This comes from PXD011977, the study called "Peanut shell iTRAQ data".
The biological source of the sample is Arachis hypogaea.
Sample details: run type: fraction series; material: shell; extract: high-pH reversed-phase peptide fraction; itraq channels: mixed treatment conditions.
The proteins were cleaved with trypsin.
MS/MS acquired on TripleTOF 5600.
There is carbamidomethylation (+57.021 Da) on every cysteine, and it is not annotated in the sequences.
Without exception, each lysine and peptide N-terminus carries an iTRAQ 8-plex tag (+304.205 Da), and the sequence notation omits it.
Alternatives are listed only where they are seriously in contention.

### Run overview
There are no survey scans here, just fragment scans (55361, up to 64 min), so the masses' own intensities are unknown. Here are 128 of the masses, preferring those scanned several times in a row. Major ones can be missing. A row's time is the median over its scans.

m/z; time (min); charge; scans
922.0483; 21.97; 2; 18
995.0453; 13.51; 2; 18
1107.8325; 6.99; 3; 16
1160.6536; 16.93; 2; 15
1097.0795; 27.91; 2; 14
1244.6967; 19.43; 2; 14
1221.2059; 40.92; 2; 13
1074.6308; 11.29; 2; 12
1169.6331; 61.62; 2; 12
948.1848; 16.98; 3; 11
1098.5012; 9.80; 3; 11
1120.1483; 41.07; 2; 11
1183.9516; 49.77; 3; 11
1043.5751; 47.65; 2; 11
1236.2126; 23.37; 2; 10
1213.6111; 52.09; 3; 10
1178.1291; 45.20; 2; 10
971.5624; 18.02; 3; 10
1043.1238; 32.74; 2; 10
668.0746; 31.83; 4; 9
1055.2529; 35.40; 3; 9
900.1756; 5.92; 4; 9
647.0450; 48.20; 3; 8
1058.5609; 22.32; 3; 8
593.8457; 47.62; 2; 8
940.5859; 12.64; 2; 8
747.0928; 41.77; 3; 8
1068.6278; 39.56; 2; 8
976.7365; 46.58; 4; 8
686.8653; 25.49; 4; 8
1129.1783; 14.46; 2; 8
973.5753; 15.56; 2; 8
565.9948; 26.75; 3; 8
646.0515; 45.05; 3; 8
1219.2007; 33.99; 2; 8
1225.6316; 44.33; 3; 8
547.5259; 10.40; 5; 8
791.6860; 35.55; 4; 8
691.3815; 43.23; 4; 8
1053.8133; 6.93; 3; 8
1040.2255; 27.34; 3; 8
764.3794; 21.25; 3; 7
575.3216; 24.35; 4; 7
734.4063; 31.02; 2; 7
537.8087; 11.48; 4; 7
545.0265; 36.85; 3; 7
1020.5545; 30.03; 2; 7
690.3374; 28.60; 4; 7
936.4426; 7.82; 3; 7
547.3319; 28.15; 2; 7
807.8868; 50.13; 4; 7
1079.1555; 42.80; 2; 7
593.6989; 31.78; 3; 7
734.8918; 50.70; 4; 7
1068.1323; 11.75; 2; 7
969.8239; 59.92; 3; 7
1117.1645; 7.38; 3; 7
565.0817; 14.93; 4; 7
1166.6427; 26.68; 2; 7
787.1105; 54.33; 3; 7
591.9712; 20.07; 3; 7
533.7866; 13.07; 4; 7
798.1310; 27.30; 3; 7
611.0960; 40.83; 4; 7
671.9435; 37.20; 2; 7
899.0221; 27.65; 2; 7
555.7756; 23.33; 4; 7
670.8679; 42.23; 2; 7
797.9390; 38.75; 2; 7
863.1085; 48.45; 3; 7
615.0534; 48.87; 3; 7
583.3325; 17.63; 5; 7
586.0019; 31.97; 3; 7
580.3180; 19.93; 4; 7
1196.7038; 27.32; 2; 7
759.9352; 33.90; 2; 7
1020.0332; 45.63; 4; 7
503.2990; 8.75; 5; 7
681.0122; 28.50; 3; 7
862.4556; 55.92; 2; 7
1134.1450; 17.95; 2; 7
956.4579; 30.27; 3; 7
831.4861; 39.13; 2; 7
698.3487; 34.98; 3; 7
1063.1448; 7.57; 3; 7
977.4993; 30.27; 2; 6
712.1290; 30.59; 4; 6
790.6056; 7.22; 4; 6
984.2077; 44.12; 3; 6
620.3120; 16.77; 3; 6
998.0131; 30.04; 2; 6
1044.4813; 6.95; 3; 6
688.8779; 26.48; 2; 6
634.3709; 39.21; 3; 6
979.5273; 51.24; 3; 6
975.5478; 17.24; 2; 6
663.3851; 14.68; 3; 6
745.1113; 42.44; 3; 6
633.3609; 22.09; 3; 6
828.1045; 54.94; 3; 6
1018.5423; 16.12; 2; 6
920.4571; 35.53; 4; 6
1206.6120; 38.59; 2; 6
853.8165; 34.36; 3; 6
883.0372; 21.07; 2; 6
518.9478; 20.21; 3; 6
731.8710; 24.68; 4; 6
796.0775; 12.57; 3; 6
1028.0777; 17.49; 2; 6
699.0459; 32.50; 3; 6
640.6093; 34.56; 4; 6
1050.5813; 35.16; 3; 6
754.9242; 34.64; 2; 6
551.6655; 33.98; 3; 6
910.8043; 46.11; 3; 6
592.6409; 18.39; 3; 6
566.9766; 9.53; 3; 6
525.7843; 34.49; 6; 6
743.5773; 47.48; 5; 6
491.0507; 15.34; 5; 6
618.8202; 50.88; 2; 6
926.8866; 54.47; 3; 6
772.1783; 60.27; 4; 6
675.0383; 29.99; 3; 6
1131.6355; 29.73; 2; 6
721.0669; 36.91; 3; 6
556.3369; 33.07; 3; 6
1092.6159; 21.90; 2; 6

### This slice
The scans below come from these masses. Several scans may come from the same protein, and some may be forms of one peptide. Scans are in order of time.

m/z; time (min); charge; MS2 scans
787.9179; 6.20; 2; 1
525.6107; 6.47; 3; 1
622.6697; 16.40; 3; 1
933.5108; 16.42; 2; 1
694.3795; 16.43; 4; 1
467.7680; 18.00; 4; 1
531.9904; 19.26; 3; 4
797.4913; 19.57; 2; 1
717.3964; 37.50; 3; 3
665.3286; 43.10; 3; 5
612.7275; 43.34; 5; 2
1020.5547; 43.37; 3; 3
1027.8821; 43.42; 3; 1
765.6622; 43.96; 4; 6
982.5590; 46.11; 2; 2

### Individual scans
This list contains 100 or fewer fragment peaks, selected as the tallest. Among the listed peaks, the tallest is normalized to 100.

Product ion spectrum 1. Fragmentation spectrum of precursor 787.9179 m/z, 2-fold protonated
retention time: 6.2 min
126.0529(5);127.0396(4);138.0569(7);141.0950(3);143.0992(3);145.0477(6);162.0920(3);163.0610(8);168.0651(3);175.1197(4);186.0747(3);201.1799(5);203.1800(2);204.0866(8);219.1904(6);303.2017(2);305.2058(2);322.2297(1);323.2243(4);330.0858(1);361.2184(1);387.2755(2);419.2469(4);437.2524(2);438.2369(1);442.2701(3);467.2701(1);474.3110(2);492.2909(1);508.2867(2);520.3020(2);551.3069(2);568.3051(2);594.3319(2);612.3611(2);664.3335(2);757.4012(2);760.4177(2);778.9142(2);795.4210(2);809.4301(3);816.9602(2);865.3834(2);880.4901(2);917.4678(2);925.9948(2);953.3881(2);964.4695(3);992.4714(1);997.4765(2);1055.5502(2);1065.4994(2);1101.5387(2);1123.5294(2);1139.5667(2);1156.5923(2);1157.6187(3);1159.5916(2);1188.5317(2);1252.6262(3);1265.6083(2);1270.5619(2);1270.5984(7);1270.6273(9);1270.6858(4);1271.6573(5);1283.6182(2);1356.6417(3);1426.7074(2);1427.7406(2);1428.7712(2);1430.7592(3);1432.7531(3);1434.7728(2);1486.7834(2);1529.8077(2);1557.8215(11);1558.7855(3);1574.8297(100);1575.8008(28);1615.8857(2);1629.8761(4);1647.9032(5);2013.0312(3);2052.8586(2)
Peak annotations: y(1) 175.1197; y(3) 387.2755; y(4) 474.3110; y(9) 1055.5502; y(10) 1156.5923; b(2) 520.3020; b(6) 964.4695; b(7) 1101.5387; y(5)-NH3 594.3319; y(10)-NH3 1139.5667; precursor-H2O 2+ 778.9142
Candidates:
#1 NTCANVHSIVR (90%)
From: a variant or close relative of peroxidase (Ahy_A04g020868, A0A445DIV1)

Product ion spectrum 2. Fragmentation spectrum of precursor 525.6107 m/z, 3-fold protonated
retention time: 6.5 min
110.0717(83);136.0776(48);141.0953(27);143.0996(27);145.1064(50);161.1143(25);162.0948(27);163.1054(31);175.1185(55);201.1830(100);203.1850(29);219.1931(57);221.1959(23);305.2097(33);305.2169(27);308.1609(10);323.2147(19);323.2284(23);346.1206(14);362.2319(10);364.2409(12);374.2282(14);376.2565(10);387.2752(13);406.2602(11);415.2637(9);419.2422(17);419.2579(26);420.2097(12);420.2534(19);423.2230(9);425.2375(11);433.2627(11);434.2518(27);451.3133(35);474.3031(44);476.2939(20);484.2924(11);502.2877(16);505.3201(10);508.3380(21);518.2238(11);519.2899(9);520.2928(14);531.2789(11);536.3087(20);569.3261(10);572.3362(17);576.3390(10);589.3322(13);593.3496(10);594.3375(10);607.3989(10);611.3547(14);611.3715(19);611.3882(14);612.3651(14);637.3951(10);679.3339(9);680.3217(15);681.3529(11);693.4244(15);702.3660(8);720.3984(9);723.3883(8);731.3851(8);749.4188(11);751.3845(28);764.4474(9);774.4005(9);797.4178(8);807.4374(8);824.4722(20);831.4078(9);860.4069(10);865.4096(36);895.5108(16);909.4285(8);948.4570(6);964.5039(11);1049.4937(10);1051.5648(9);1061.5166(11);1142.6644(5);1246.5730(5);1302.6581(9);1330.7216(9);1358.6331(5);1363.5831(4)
The same neutral mass as scan 1, in a different charge state and at about the same time. The peaks in common include that scan's y(1), y(3) and y(4).
Peak annotations: y(1) 175.1185; y(3) 387.2752; y(4) 474.3031; y(5) 611.3547; y(7) 824.4722; y(8) 895.5108; b(1) 419.2579; b(3) 680.3217; b(4) 751.3845; b(5) 865.4096; y(5)-H2O 593.3496; y(5)-NH3 594.3375; y(7)-NH3 807.4374; b(2)-H2O 502.2877; Imm-H 110.0717; cleaved tag 305.2097
Candidates:
#1 NTCANVHSIVR (99%)
From: a variant or close relative of peroxidase (Ahy_A04g020868, A0A445DIV1)

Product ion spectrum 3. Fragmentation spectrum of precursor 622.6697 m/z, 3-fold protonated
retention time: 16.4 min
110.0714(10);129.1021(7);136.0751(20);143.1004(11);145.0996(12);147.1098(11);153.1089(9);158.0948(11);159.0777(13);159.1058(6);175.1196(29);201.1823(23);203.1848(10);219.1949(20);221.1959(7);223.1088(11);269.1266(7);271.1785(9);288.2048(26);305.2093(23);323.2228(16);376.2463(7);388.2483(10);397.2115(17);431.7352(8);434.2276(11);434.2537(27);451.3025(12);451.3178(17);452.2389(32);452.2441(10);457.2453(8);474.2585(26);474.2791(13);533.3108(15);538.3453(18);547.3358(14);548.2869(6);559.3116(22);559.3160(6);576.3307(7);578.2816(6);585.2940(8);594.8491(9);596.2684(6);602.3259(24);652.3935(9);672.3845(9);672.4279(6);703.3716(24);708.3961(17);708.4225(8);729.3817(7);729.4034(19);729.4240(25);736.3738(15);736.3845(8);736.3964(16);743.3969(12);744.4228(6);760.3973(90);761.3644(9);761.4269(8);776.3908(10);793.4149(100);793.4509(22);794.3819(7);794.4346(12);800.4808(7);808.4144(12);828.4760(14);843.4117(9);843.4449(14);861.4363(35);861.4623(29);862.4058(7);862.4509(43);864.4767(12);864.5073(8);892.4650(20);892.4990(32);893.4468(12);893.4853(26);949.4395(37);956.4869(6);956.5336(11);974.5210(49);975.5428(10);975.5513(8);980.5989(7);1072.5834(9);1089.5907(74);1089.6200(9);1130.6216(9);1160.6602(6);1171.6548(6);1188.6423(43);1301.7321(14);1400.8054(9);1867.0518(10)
Peak annotations: y(1) 175.1196; y(2) 288.2048; y(4) 474.2585; y(5) 602.3259; y(6) 703.3716; y(7) 760.3973; y(8) 861.4363; y(9) 974.5210; y(11) 1130.6216; b(1) 452.2441; b(4) 736.3964; b(5) 793.4149; b(6) 892.4990; y(1)-NH3 158.0948; y(2)-NH3 271.1785; y(4)-NH3 457.2453; y(5)-NH3 585.2940; y(8)-H2O 843.4449; y(9)-H2O 956.5336; b(3)-CH4SO 559.3160; b(5)-CH4SO 729.4240; b(5)-NH3 776.3908; b(8)-NH3 1089.5907
Candidates:
#1 M[+15.9949]GNIGVLTGTQGEIR (99%)
From: peroxidase (Ahy_A04g020868, A0A445DIV1)

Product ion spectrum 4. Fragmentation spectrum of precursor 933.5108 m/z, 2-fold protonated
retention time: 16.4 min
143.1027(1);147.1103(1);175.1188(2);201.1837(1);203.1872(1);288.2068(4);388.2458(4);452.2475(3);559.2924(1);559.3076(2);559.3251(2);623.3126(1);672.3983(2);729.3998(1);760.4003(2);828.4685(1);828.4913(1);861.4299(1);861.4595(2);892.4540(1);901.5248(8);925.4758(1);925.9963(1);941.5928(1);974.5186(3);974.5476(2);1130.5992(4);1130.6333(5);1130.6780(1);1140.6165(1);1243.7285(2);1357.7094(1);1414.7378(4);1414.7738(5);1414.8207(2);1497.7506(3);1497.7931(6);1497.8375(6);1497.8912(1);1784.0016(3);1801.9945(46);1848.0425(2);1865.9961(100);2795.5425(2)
Same neutral mass as scan 3, at another charge and at about the same time. The peaks in common include scan 3's b(1), y(1), y(2), y(7), y(8), y(9) and y(11).
Peak annotations: y(1) 175.1188; y(2) 288.2068; y(7) 760.4003; y(8) 861.4299; y(9) 974.5186; y(11) 1130.6333; y(14) 1414.7738; b(1) 452.2475; b(3) 623.3126; b(4)-CH4SO 672.3983; b(6)-CH4SO 828.4913; precursor 1865.9961
Candidates:
#1 M[+15.9949]GNIGVLTGTQGEIR (90%)
From: peroxidase (Ahy_A04g020868, A0A445DIV1)

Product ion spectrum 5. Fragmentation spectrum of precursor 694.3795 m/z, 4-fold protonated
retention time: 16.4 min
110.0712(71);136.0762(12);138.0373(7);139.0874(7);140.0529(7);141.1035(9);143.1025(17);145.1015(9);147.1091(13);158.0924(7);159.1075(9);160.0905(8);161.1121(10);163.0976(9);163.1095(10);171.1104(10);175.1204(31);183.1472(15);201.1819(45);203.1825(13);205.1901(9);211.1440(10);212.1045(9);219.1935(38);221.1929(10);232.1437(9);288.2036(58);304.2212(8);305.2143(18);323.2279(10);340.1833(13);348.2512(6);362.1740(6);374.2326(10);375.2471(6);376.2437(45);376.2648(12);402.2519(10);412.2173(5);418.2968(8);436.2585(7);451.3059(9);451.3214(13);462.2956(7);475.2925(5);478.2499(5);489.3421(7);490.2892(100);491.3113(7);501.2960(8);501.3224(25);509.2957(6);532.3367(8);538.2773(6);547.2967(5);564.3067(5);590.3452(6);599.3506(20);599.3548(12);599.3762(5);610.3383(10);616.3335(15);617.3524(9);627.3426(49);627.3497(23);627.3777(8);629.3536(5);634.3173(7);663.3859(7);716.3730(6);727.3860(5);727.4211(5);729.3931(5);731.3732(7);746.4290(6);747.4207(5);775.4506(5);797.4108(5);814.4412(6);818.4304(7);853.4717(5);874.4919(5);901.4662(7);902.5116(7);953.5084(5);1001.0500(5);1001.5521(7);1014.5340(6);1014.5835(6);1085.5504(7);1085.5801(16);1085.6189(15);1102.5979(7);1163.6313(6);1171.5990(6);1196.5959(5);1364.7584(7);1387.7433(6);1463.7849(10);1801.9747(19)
Peak annotations: y(1) 175.1204; y(2) 232.1437; y(4) 402.2519; y(5) 501.3224; y(6) 616.3335; y(7) 731.3732; y(10) 1364.7584; y(11) 1463.7849; y(13) 2+ 853.4717; y(16) 2+ 1001.0500; b(1) 376.2437; b(2) 490.2892; b(3) 627.3497; y(1)-NH3 158.0924; b(6)-NH3 2+ 478.2499; b(12)-H2O 2+ 797.4108; a(1) 348.2512; a(2) 462.2956; a(3) 599.3548; Imm-H 110.0712; cleaved tag 305.2143; y(16) 2+ 13C 1001.5521
Candidates:
#1 ANHFPTPLEVSNKDDVAVGR (99%)
From: aspartate-semialdehyde dehydrogenase (Ahy_A03g010781, A0A445DNJ6)

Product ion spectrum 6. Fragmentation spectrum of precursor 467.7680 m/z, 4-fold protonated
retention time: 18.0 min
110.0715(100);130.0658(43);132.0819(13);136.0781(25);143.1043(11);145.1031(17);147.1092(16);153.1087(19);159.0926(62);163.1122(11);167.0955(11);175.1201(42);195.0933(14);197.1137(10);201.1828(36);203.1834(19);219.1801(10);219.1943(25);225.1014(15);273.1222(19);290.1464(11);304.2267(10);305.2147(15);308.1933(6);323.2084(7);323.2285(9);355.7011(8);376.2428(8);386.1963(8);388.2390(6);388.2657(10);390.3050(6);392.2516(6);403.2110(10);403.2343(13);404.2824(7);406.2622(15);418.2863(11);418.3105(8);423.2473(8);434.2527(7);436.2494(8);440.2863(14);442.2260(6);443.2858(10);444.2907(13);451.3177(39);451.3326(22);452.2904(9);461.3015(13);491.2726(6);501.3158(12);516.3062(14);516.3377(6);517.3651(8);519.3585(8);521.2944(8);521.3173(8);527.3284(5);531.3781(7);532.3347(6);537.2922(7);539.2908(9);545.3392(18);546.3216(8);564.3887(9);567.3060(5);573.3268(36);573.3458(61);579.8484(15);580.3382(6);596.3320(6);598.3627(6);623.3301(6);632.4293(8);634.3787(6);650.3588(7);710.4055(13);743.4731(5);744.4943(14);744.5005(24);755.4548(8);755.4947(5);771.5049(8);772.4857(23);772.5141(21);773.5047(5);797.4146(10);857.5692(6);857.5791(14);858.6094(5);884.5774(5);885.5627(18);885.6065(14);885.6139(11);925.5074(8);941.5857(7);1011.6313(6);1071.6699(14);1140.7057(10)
Peak annotations: y(1) 175.1201; y(2) 290.1464; y(3) 403.2343; y(4) 516.3062; y(5) 573.3268; y(6) 710.4055; y(6) 2+ 355.7011; y(7) 797.4146; y(11) 3+ 436.2494; b(4) 772.4857; b(6) 1071.6699; b(7) 2+ 579.8484; y(2)-NH3 273.1222; y(3)-NH3 386.1963; y(10)-H2O 2+ 596.3320; b(2)-NH3 545.3392; b(6)-H2O 2+ 527.3284; b(7)-H2O 1140.7057; a(4) 744.5005; Imm-H 110.0715; Imm-W 159.0926; cleaved tag 305.2147
Candidates:
#1 RTPLLWSHGIIDR (98%)
From: Phospholipase/carboxylesterase/thioesterase domain-containing protein (Ahy_A04g021147, A0A445DJK1)

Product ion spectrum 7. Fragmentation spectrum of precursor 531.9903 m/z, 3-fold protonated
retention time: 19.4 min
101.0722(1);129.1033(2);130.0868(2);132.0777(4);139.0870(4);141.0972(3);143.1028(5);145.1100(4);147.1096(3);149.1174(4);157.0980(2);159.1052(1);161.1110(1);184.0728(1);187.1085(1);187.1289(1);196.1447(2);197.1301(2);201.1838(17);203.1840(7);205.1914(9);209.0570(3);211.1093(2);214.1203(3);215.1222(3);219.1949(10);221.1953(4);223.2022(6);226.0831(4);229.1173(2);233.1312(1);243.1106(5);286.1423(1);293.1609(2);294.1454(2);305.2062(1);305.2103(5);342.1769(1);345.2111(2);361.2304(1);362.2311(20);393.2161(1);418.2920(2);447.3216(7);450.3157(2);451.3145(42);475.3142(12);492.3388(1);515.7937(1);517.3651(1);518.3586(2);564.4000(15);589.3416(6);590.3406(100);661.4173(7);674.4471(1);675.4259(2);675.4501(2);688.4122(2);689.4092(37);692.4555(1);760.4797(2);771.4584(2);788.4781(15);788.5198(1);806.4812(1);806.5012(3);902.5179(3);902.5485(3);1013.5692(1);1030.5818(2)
Peak annotations: y(1) 451.3145; y(2) 564.4000; y(3) 692.4555; y(4) 806.5012; b(1) 362.2311; b(2) 475.3142; b(3) 590.3406; b(4) 689.4092; b(5) 788.4781; b(6) 902.5179; b(7) 1030.5818; y(3)-H2O 674.4471; y(3)-NH3 675.4259; a(2) 447.3216; a(4) 661.4173; a(5) 760.4797; internal-LD 229.1173; internal-VNQ 342.1769; cleaved tag 305.2103
Candidates:
#1 GLDVVNQIK (99%)
From: peroxidase (Ahy_A04g020868, A0A445DIV1)

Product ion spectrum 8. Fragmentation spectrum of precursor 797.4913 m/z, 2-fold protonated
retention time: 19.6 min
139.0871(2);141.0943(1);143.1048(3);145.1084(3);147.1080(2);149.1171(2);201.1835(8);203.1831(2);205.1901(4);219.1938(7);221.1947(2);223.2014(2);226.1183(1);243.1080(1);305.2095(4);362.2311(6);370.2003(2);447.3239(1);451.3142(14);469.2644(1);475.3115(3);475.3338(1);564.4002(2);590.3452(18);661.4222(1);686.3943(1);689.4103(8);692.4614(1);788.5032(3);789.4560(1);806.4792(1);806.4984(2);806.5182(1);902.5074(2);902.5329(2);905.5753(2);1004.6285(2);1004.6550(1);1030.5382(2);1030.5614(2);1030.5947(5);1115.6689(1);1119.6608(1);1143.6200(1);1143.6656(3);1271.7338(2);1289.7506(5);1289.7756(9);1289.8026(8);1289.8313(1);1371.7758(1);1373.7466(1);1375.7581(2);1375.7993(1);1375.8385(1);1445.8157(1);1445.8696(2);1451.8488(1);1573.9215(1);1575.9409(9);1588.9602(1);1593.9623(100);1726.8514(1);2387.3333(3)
Same neutral mass as scan 7, in a different charge state and at about the same time. Recurring here: that scan's b(3), b(4), b(6), b(7), y(1), y(2), y(3) and y(4).
Peak annotations: y(1) 451.3142; y(2) 564.4002; y(3) 692.4614; y(4) 806.4984; y(5) 905.5753; y(6) 1004.6285; y(7) 1119.6608; b(1) 362.2311; b(2) 475.3115; b(3) 590.3452; b(4) 689.4103; b(6) 902.5329; b(7) 1030.5947; b(8) 1143.6656; a(2) 447.3239; a(8) 1115.6689; precursor-H2O 2+ 788.5032; precursor 1593.9623; cleaved tag 305.2095
Candidates:
#1 GLDVVNQIK (99%)
From: peroxidase (Ahy_A04g020868, A0A445DIV1)

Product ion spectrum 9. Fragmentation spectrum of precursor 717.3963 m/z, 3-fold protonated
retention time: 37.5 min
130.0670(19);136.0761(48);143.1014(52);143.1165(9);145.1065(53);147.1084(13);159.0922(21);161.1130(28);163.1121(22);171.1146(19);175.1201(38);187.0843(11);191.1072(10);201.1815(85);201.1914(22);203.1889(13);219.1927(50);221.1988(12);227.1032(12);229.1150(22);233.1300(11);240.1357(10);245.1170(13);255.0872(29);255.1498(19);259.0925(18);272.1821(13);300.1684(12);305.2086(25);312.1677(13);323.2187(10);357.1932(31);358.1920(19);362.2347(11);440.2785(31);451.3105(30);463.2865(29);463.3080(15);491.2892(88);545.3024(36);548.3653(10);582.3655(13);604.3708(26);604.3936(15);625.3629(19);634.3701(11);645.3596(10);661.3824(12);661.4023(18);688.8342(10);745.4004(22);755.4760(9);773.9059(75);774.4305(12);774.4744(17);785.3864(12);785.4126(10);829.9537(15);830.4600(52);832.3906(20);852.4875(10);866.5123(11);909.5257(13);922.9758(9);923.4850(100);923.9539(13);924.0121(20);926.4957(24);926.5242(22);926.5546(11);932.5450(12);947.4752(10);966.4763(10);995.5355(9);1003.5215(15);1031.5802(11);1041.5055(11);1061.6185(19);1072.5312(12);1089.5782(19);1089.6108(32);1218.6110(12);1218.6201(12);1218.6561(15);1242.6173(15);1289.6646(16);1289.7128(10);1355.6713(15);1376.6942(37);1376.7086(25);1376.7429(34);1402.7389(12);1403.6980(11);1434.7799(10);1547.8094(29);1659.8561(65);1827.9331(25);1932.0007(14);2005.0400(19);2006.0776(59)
Peak annotations: none made
Candidates: unassigned

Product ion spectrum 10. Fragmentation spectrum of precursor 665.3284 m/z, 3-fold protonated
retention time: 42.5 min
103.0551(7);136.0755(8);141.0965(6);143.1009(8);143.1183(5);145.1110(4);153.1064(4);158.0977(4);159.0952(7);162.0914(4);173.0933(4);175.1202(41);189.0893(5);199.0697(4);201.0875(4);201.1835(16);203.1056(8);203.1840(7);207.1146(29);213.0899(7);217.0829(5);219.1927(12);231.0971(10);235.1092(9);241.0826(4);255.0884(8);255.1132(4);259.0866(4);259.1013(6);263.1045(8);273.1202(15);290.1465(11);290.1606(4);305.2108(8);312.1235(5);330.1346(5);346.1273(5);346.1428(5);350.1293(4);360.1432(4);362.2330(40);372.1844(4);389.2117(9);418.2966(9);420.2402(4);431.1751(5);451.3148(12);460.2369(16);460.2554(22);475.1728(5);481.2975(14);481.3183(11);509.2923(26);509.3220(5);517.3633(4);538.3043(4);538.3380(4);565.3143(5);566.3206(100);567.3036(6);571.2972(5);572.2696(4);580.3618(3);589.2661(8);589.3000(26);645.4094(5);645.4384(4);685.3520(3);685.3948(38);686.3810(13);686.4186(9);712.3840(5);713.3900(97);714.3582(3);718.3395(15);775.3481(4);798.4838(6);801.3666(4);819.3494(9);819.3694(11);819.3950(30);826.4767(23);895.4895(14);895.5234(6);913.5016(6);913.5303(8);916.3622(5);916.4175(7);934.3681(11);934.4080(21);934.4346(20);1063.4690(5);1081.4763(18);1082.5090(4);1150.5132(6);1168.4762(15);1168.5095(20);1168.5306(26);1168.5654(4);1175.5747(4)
Peak annotations: y(1) 175.1202; y(2) 290.1465; y(3) 389.2117; y(4) 460.2554; y(5) 589.3000; y(6) 718.3395; y(7) 819.3950; y(8) 934.4080; y(9) 1081.4763; y(10) 1168.5095; b(1) 362.2330; b(3) 566.3206; b(4) 713.3900; b(5) 826.4767; b(6) 913.5016; y(2)-NH3 273.1202; y(3)-NH3 372.1844; y(5)-NH3 572.2696; y(7)-H2O 801.3666; y(8)-H2O 916.4175; y(9)-H2O 1063.4690; y(10)-H2O 1150.5132; b(6)-H2O 895.4895; a(3) 538.3380; a(4) 685.3948; a(5) 798.4838; internal-EA-CO 173.0933; internal-DT-H2O 199.0697; internal-EA 201.0875; internal-SF-CO 207.1146; internal-DT 217.0829; internal-TE 231.0971; internal-SF 235.1092; internal-FD 263.1045; internal-TEEA 431.1751; cleaved tag 305.2108
Candidates:
#1 GFGFISFDTEEAVDR (99%)
From: RRM domain-containing protein (Ahy_A09g043050, A0A445BHD0)

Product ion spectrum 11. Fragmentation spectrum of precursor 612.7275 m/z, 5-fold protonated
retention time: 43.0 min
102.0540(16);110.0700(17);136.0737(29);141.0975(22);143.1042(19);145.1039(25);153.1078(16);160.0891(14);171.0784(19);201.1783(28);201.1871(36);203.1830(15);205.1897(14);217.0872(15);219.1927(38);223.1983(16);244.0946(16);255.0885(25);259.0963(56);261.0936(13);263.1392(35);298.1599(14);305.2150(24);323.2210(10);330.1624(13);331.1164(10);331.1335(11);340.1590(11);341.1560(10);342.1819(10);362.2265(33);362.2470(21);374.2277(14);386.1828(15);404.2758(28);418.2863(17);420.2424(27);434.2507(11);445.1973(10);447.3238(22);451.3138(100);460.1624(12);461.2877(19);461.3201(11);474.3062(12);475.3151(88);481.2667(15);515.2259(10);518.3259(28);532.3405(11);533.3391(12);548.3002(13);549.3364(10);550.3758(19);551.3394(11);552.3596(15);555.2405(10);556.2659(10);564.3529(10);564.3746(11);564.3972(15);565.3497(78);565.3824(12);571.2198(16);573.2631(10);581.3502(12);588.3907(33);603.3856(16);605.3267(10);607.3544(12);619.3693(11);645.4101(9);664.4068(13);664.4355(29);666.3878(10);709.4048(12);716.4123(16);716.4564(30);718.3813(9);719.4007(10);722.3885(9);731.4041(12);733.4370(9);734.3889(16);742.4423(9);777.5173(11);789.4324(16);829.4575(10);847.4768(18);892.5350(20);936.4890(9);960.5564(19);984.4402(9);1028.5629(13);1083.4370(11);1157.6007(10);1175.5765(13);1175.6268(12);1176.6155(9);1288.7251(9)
Peak annotations: y(1) 451.3138; y(2) 565.3497; y(3) 664.4355; y(4) 777.5173; y(5) 892.5350; b(1) 362.2265; b(2) 475.3151; b(3) 588.3907; b(4) 716.4564; b(8) 1175.6268; b(9) 1288.7251; y(10)-H2O 2+ 666.3878; b(7)-H2O 1028.5629; b(8)-H2O 1157.6007; a(2) 447.3238; internal-DTI 330.1624; internal-SDQE 460.1624; Imm-E 102.0540
Candidates:
#1 GLLQSDQELFSTSGADTIDIVNK (90%)
From: peroxidase (Ahy_A04g020868, A0A445DIV1)

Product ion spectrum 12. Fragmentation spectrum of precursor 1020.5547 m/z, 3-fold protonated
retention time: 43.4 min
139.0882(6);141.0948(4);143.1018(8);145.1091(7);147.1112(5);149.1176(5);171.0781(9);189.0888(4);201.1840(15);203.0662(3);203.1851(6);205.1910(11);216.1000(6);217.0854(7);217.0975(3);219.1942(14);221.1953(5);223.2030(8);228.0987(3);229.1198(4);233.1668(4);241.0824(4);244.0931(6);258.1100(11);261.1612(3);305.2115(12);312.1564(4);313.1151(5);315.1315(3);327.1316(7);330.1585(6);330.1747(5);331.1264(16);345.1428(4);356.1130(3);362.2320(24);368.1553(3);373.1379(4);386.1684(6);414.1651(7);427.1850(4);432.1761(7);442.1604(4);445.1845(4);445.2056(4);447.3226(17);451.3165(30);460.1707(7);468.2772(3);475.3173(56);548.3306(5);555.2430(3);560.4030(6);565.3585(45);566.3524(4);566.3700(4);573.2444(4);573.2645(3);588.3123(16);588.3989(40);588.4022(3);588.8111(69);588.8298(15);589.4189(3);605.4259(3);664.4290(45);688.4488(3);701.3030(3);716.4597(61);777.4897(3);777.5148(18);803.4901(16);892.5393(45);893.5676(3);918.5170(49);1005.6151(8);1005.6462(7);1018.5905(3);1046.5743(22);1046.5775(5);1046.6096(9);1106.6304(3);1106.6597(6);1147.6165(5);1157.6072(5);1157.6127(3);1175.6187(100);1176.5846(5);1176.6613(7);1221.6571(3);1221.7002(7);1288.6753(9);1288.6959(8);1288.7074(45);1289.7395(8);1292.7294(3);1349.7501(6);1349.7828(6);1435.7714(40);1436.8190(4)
Same neutral mass as scan 11, at another charge and at about the same time. Shared peaks include scan 11's b(4), b(8), b(9), y(1), y(2), y(3), y(4) and y(5).
Peak annotations: y(1) 451.3165; y(2) 565.3585; y(3) 664.4290; y(4) 777.5148; y(5) 892.5393; y(6) 1005.6151; y(7) 1106.6597; y(8) 1221.7002; y(9) 1292.7294; y(10) 1349.7501; b(1) 362.2320; b(2) 475.3173; b(3) 588.4022; b(4) 716.4597; b(5) 803.4901; b(6) 918.5170; b(7) 1046.5775; b(8) 1175.6187; b(9) 1288.7074; b(10) 1435.7714; y(2)-NH3 548.3306; b(8)-H2O 1157.6127; a(2) 447.3226; a(3) 560.4030; a(8) 1147.6165; internal-SD 203.0662; internal-ID 229.1198; internal-LF-CO 233.1668; internal-DQ 244.0931; internal-QE 258.1100; internal-LF 261.1612; internal-QSD-H2O 313.1151; internal-QSD 331.1264; internal-GADT 345.1428; internal-DQE 373.1379; cleaved tag 305.2115
Candidates:
#1 GLLQSDQELFSTSGADTIDIVNK (99%)
From: peroxidase (Ahy_A04g020868, A0A445DIV1)

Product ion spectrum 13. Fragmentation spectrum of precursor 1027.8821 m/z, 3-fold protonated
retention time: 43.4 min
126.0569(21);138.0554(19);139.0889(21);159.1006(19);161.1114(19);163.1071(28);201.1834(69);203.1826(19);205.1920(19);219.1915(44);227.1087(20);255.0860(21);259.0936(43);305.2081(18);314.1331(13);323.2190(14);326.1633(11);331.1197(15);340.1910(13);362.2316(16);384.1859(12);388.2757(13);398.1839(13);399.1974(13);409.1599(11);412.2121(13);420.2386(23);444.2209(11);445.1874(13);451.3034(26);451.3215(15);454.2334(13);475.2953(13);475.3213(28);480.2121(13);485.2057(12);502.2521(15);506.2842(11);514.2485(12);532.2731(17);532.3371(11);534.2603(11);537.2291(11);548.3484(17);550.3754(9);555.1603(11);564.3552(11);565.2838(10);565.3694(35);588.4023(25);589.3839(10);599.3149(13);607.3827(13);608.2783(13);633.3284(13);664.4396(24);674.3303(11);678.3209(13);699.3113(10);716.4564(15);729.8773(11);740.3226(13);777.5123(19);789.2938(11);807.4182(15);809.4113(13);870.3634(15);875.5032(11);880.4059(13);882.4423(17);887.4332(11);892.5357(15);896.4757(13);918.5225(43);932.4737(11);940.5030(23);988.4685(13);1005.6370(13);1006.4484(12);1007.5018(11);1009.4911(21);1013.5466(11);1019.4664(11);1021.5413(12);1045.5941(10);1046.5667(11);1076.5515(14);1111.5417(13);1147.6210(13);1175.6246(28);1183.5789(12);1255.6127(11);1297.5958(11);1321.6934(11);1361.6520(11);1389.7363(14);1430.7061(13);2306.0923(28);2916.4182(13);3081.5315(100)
Against scan 12, the neutral mass is about 21.98 Da heavier. The peaks in common include that scan's b(7), b(8), y(1), y(2), y(3), y(4), y(5) and y(6).
Peak annotations: y(1) 451.3215; y(2) 565.3694; y(3) 664.4396; y(4) 777.5123; y(5) 892.5357; y(6) 1005.6370; y(11) 2+ 729.8773; y(19) 2+ 1183.5789; b(1) 362.2316; b(2) 475.3213; b(3) 588.4023; b(4) 716.4564; b(6) 918.5225; b(7) 1046.5667; b(8) 1175.6246; y(5)-NH3 875.5032; a(8) 1147.6210
Candidates:
#1 GLLQSDQELFSTSGADTIDIVNK, carrying a sodium ion in place of a proton (+21.982 Da) at an undetermined site (90%)
From: peroxidase (Ahy_A04g020868, A0A445DIV1)

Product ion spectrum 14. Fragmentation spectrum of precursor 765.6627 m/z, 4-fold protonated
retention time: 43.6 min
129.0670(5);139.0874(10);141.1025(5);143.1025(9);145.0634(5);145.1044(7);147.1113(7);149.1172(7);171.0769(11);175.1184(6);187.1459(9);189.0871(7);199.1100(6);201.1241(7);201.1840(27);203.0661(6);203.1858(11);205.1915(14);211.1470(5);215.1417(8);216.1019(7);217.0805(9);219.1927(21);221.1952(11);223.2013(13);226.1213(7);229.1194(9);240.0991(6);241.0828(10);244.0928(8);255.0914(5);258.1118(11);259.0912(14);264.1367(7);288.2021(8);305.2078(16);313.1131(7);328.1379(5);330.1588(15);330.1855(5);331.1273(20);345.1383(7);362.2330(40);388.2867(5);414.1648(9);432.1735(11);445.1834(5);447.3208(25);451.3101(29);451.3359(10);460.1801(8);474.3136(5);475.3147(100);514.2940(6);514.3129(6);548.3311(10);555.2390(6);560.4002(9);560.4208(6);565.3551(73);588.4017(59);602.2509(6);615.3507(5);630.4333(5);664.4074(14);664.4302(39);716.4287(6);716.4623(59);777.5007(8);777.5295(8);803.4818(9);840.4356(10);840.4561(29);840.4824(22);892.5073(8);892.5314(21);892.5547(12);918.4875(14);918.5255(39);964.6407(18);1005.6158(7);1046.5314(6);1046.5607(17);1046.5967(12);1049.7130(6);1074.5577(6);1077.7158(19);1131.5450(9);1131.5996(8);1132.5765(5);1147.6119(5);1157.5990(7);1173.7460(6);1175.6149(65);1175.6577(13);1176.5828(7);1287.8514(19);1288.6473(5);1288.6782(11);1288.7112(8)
The same neutral mass as scan 11, in a different charge state. The peaks in common include scan 11's b(4), b(8), b(9), y(1), y(2), y(3), y(4) and y(5).
Peak annotations: y(1) 451.3101; y(2) 565.3551; y(3) 664.4302; y(4) 777.5007; y(5) 892.5314; y(6) 1005.6158; b(1) 362.2330; b(2) 475.3147; b(3) 588.4017; b(4) 716.4623; b(5) 803.4818; b(6) 918.5255; b(7) 1046.5607; b(8) 1175.6149; b(9) 1288.7112; y(2)-NH3 548.3311; b(8)-H2O 1157.5990; a(2) 447.3208; a(3) 560.4002; a(8) 1147.6119; internal-ST-H2O 171.0769; internal-ST 189.0871; internal-SD 203.0661; internal-DT 217.0805; internal-DQ 244.0928; internal-GADT 345.1383; cleaved tag 305.2078
Candidates:
#1 GLLQSDQELFSTSGADTIDIVNK (99%)
From: peroxidase (Ahy_A04g020868, A0A445DIV1)

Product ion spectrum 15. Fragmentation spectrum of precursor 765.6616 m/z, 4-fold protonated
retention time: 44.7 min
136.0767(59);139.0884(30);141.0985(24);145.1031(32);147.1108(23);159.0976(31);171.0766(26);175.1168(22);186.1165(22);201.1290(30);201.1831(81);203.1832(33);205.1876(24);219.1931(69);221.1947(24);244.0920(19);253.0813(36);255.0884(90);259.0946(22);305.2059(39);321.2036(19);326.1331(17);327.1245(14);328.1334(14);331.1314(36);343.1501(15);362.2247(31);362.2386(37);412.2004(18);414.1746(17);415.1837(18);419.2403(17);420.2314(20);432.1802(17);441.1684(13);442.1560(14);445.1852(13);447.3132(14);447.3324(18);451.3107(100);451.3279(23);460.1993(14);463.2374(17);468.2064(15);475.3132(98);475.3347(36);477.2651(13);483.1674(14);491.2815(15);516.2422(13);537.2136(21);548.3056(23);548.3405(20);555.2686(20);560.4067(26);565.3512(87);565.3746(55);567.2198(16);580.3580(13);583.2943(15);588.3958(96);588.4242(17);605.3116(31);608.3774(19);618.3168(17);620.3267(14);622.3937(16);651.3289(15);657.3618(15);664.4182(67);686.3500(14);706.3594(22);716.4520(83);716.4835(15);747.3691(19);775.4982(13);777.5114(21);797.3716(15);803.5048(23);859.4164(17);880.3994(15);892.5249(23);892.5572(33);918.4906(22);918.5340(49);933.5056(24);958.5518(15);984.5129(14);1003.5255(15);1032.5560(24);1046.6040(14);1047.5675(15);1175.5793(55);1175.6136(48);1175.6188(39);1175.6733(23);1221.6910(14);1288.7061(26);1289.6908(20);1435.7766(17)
Same precursor as scan 14. The peaks in common include that scan's b(6), b(8), b(9), y(1), y(2), y(3), y(4) and y(5).
Peak annotations: y(1) 451.3107; y(2) 565.3512; y(3) 664.4182; y(4) 777.5114; y(5) 892.5249; y(8) 1221.6910; b(1) 362.2386; b(2) 475.3132; b(3) 588.3958; b(4) 716.4520; b(5) 803.5048; b(6) 918.5340; b(8) 1175.6188; b(9) 1288.7061; b(10) 1435.7766; y(2)-NH3 548.3405; a(2) 447.3132; a(3) 560.4067; a(5) 775.4982; internal-GAD 244.0920
Candidates:
#1 GLLQSDQELFSTSGADTIDIVNK (99%)
From: peroxidase (Ahy_A04g020868, A0A445DIV1)

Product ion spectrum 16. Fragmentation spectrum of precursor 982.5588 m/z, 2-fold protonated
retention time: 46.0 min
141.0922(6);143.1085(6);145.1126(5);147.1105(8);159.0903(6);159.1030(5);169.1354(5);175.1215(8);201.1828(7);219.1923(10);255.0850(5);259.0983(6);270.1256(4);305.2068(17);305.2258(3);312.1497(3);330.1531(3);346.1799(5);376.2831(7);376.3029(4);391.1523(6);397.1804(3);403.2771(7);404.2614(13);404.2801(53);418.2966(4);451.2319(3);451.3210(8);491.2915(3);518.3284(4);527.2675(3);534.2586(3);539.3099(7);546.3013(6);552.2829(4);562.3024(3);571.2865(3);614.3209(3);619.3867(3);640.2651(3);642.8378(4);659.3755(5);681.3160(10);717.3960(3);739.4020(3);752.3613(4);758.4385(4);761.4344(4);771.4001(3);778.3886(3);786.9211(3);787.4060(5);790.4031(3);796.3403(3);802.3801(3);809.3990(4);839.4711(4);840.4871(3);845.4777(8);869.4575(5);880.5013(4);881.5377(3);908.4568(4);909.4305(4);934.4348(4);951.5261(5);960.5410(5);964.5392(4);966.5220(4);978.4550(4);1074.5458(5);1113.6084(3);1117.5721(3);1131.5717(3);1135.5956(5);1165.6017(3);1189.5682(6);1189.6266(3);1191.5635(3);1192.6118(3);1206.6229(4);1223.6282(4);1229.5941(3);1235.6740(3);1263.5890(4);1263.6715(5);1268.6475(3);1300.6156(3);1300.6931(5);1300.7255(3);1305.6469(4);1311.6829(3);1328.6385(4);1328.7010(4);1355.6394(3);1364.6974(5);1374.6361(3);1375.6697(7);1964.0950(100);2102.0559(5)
Peak annotations: y(1) 175.1215; y(3) 451.2319; y(4) 552.2829; y(5) 681.3160; y(6) 796.3403; y(7) 909.4305; y(9) 1135.5956; y(10) 1206.6229; y(11) 1263.6715; y(12) 1364.6974; b(1) 404.2801; y(4)-H2O 534.2586; y(9)-H2O 1117.5721; y(10)-NH3 1189.6266; a(1) 376.2831; precursor 1964.0950
Candidates:
#1 VPVTGAIILDETFER (99%)
From: Nudix hydrolase domain-containing protein (Ahy_B09g094550, A0A444XC46)

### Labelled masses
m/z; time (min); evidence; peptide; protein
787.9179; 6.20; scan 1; NTCANVHSIVR; a variant or close relative of peroxidase (A0A445DIV1)
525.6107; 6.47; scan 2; NTCANVHSIVR; a variant or close relative of peroxidase (A0A445DIV1)
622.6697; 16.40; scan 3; M[+15.9949]GNIGVLTGTQGEIR; peroxidase (A0A445DIV1)
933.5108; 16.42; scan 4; M[+15.9949]GNIGVLTGTQGEIR; peroxidase (A0A445DIV1)
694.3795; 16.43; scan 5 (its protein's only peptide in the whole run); ANHFPTPLEVSNKDDVAVGR; aspartate-semialdehyde dehydrogenase (A0A445DNJ6) (rests on one peptide)
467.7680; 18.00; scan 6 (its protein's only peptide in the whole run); RTPLLWSHGIIDR; Phospholipase/carboxylesterase/thioesterase domain-containing protein (A0A445DJK1) (rests on one peptide)
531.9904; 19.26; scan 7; GLDVVNQIK; peroxidase (A0A445DIV1)
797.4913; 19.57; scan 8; GLDVVNQIK; peroxidase (A0A445DIV1)
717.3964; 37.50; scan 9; unknown; -
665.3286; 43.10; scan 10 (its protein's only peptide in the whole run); GFGFISFDTEEAVDR; RRM domain-containing protein (A0A445BHD0) (rests on one peptide)
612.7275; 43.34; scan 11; GLLQSDQELFSTSGADTIDIVNK; peroxidase (A0A445DIV1)
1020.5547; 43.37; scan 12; GLLQSDQELFSTSGADTIDIVNK; peroxidase (A0A445DIV1)
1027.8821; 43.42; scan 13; GLLQSDQELFSTSGADTIDIVNK + a sodium ion in place of a proton (+21.982 Da) (site open); peroxidase (A0A445DIV1)
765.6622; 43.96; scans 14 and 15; GLLQSDQELFSTSGADTIDIVNK; peroxidase (A0A445DIV1)
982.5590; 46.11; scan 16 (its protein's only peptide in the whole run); VPVTGAIILDETFER; Nudix hydrolase domain-containing protein (A0A444XC46) (rests on one peptide)

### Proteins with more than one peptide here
- Scans 1, 2, 3, 4, 7, 8, 11, 12, 13, 14 and 15: 4 peptides of peroxidase (Ahy_A04g020868, A0A445DIV1) or of its close relatives.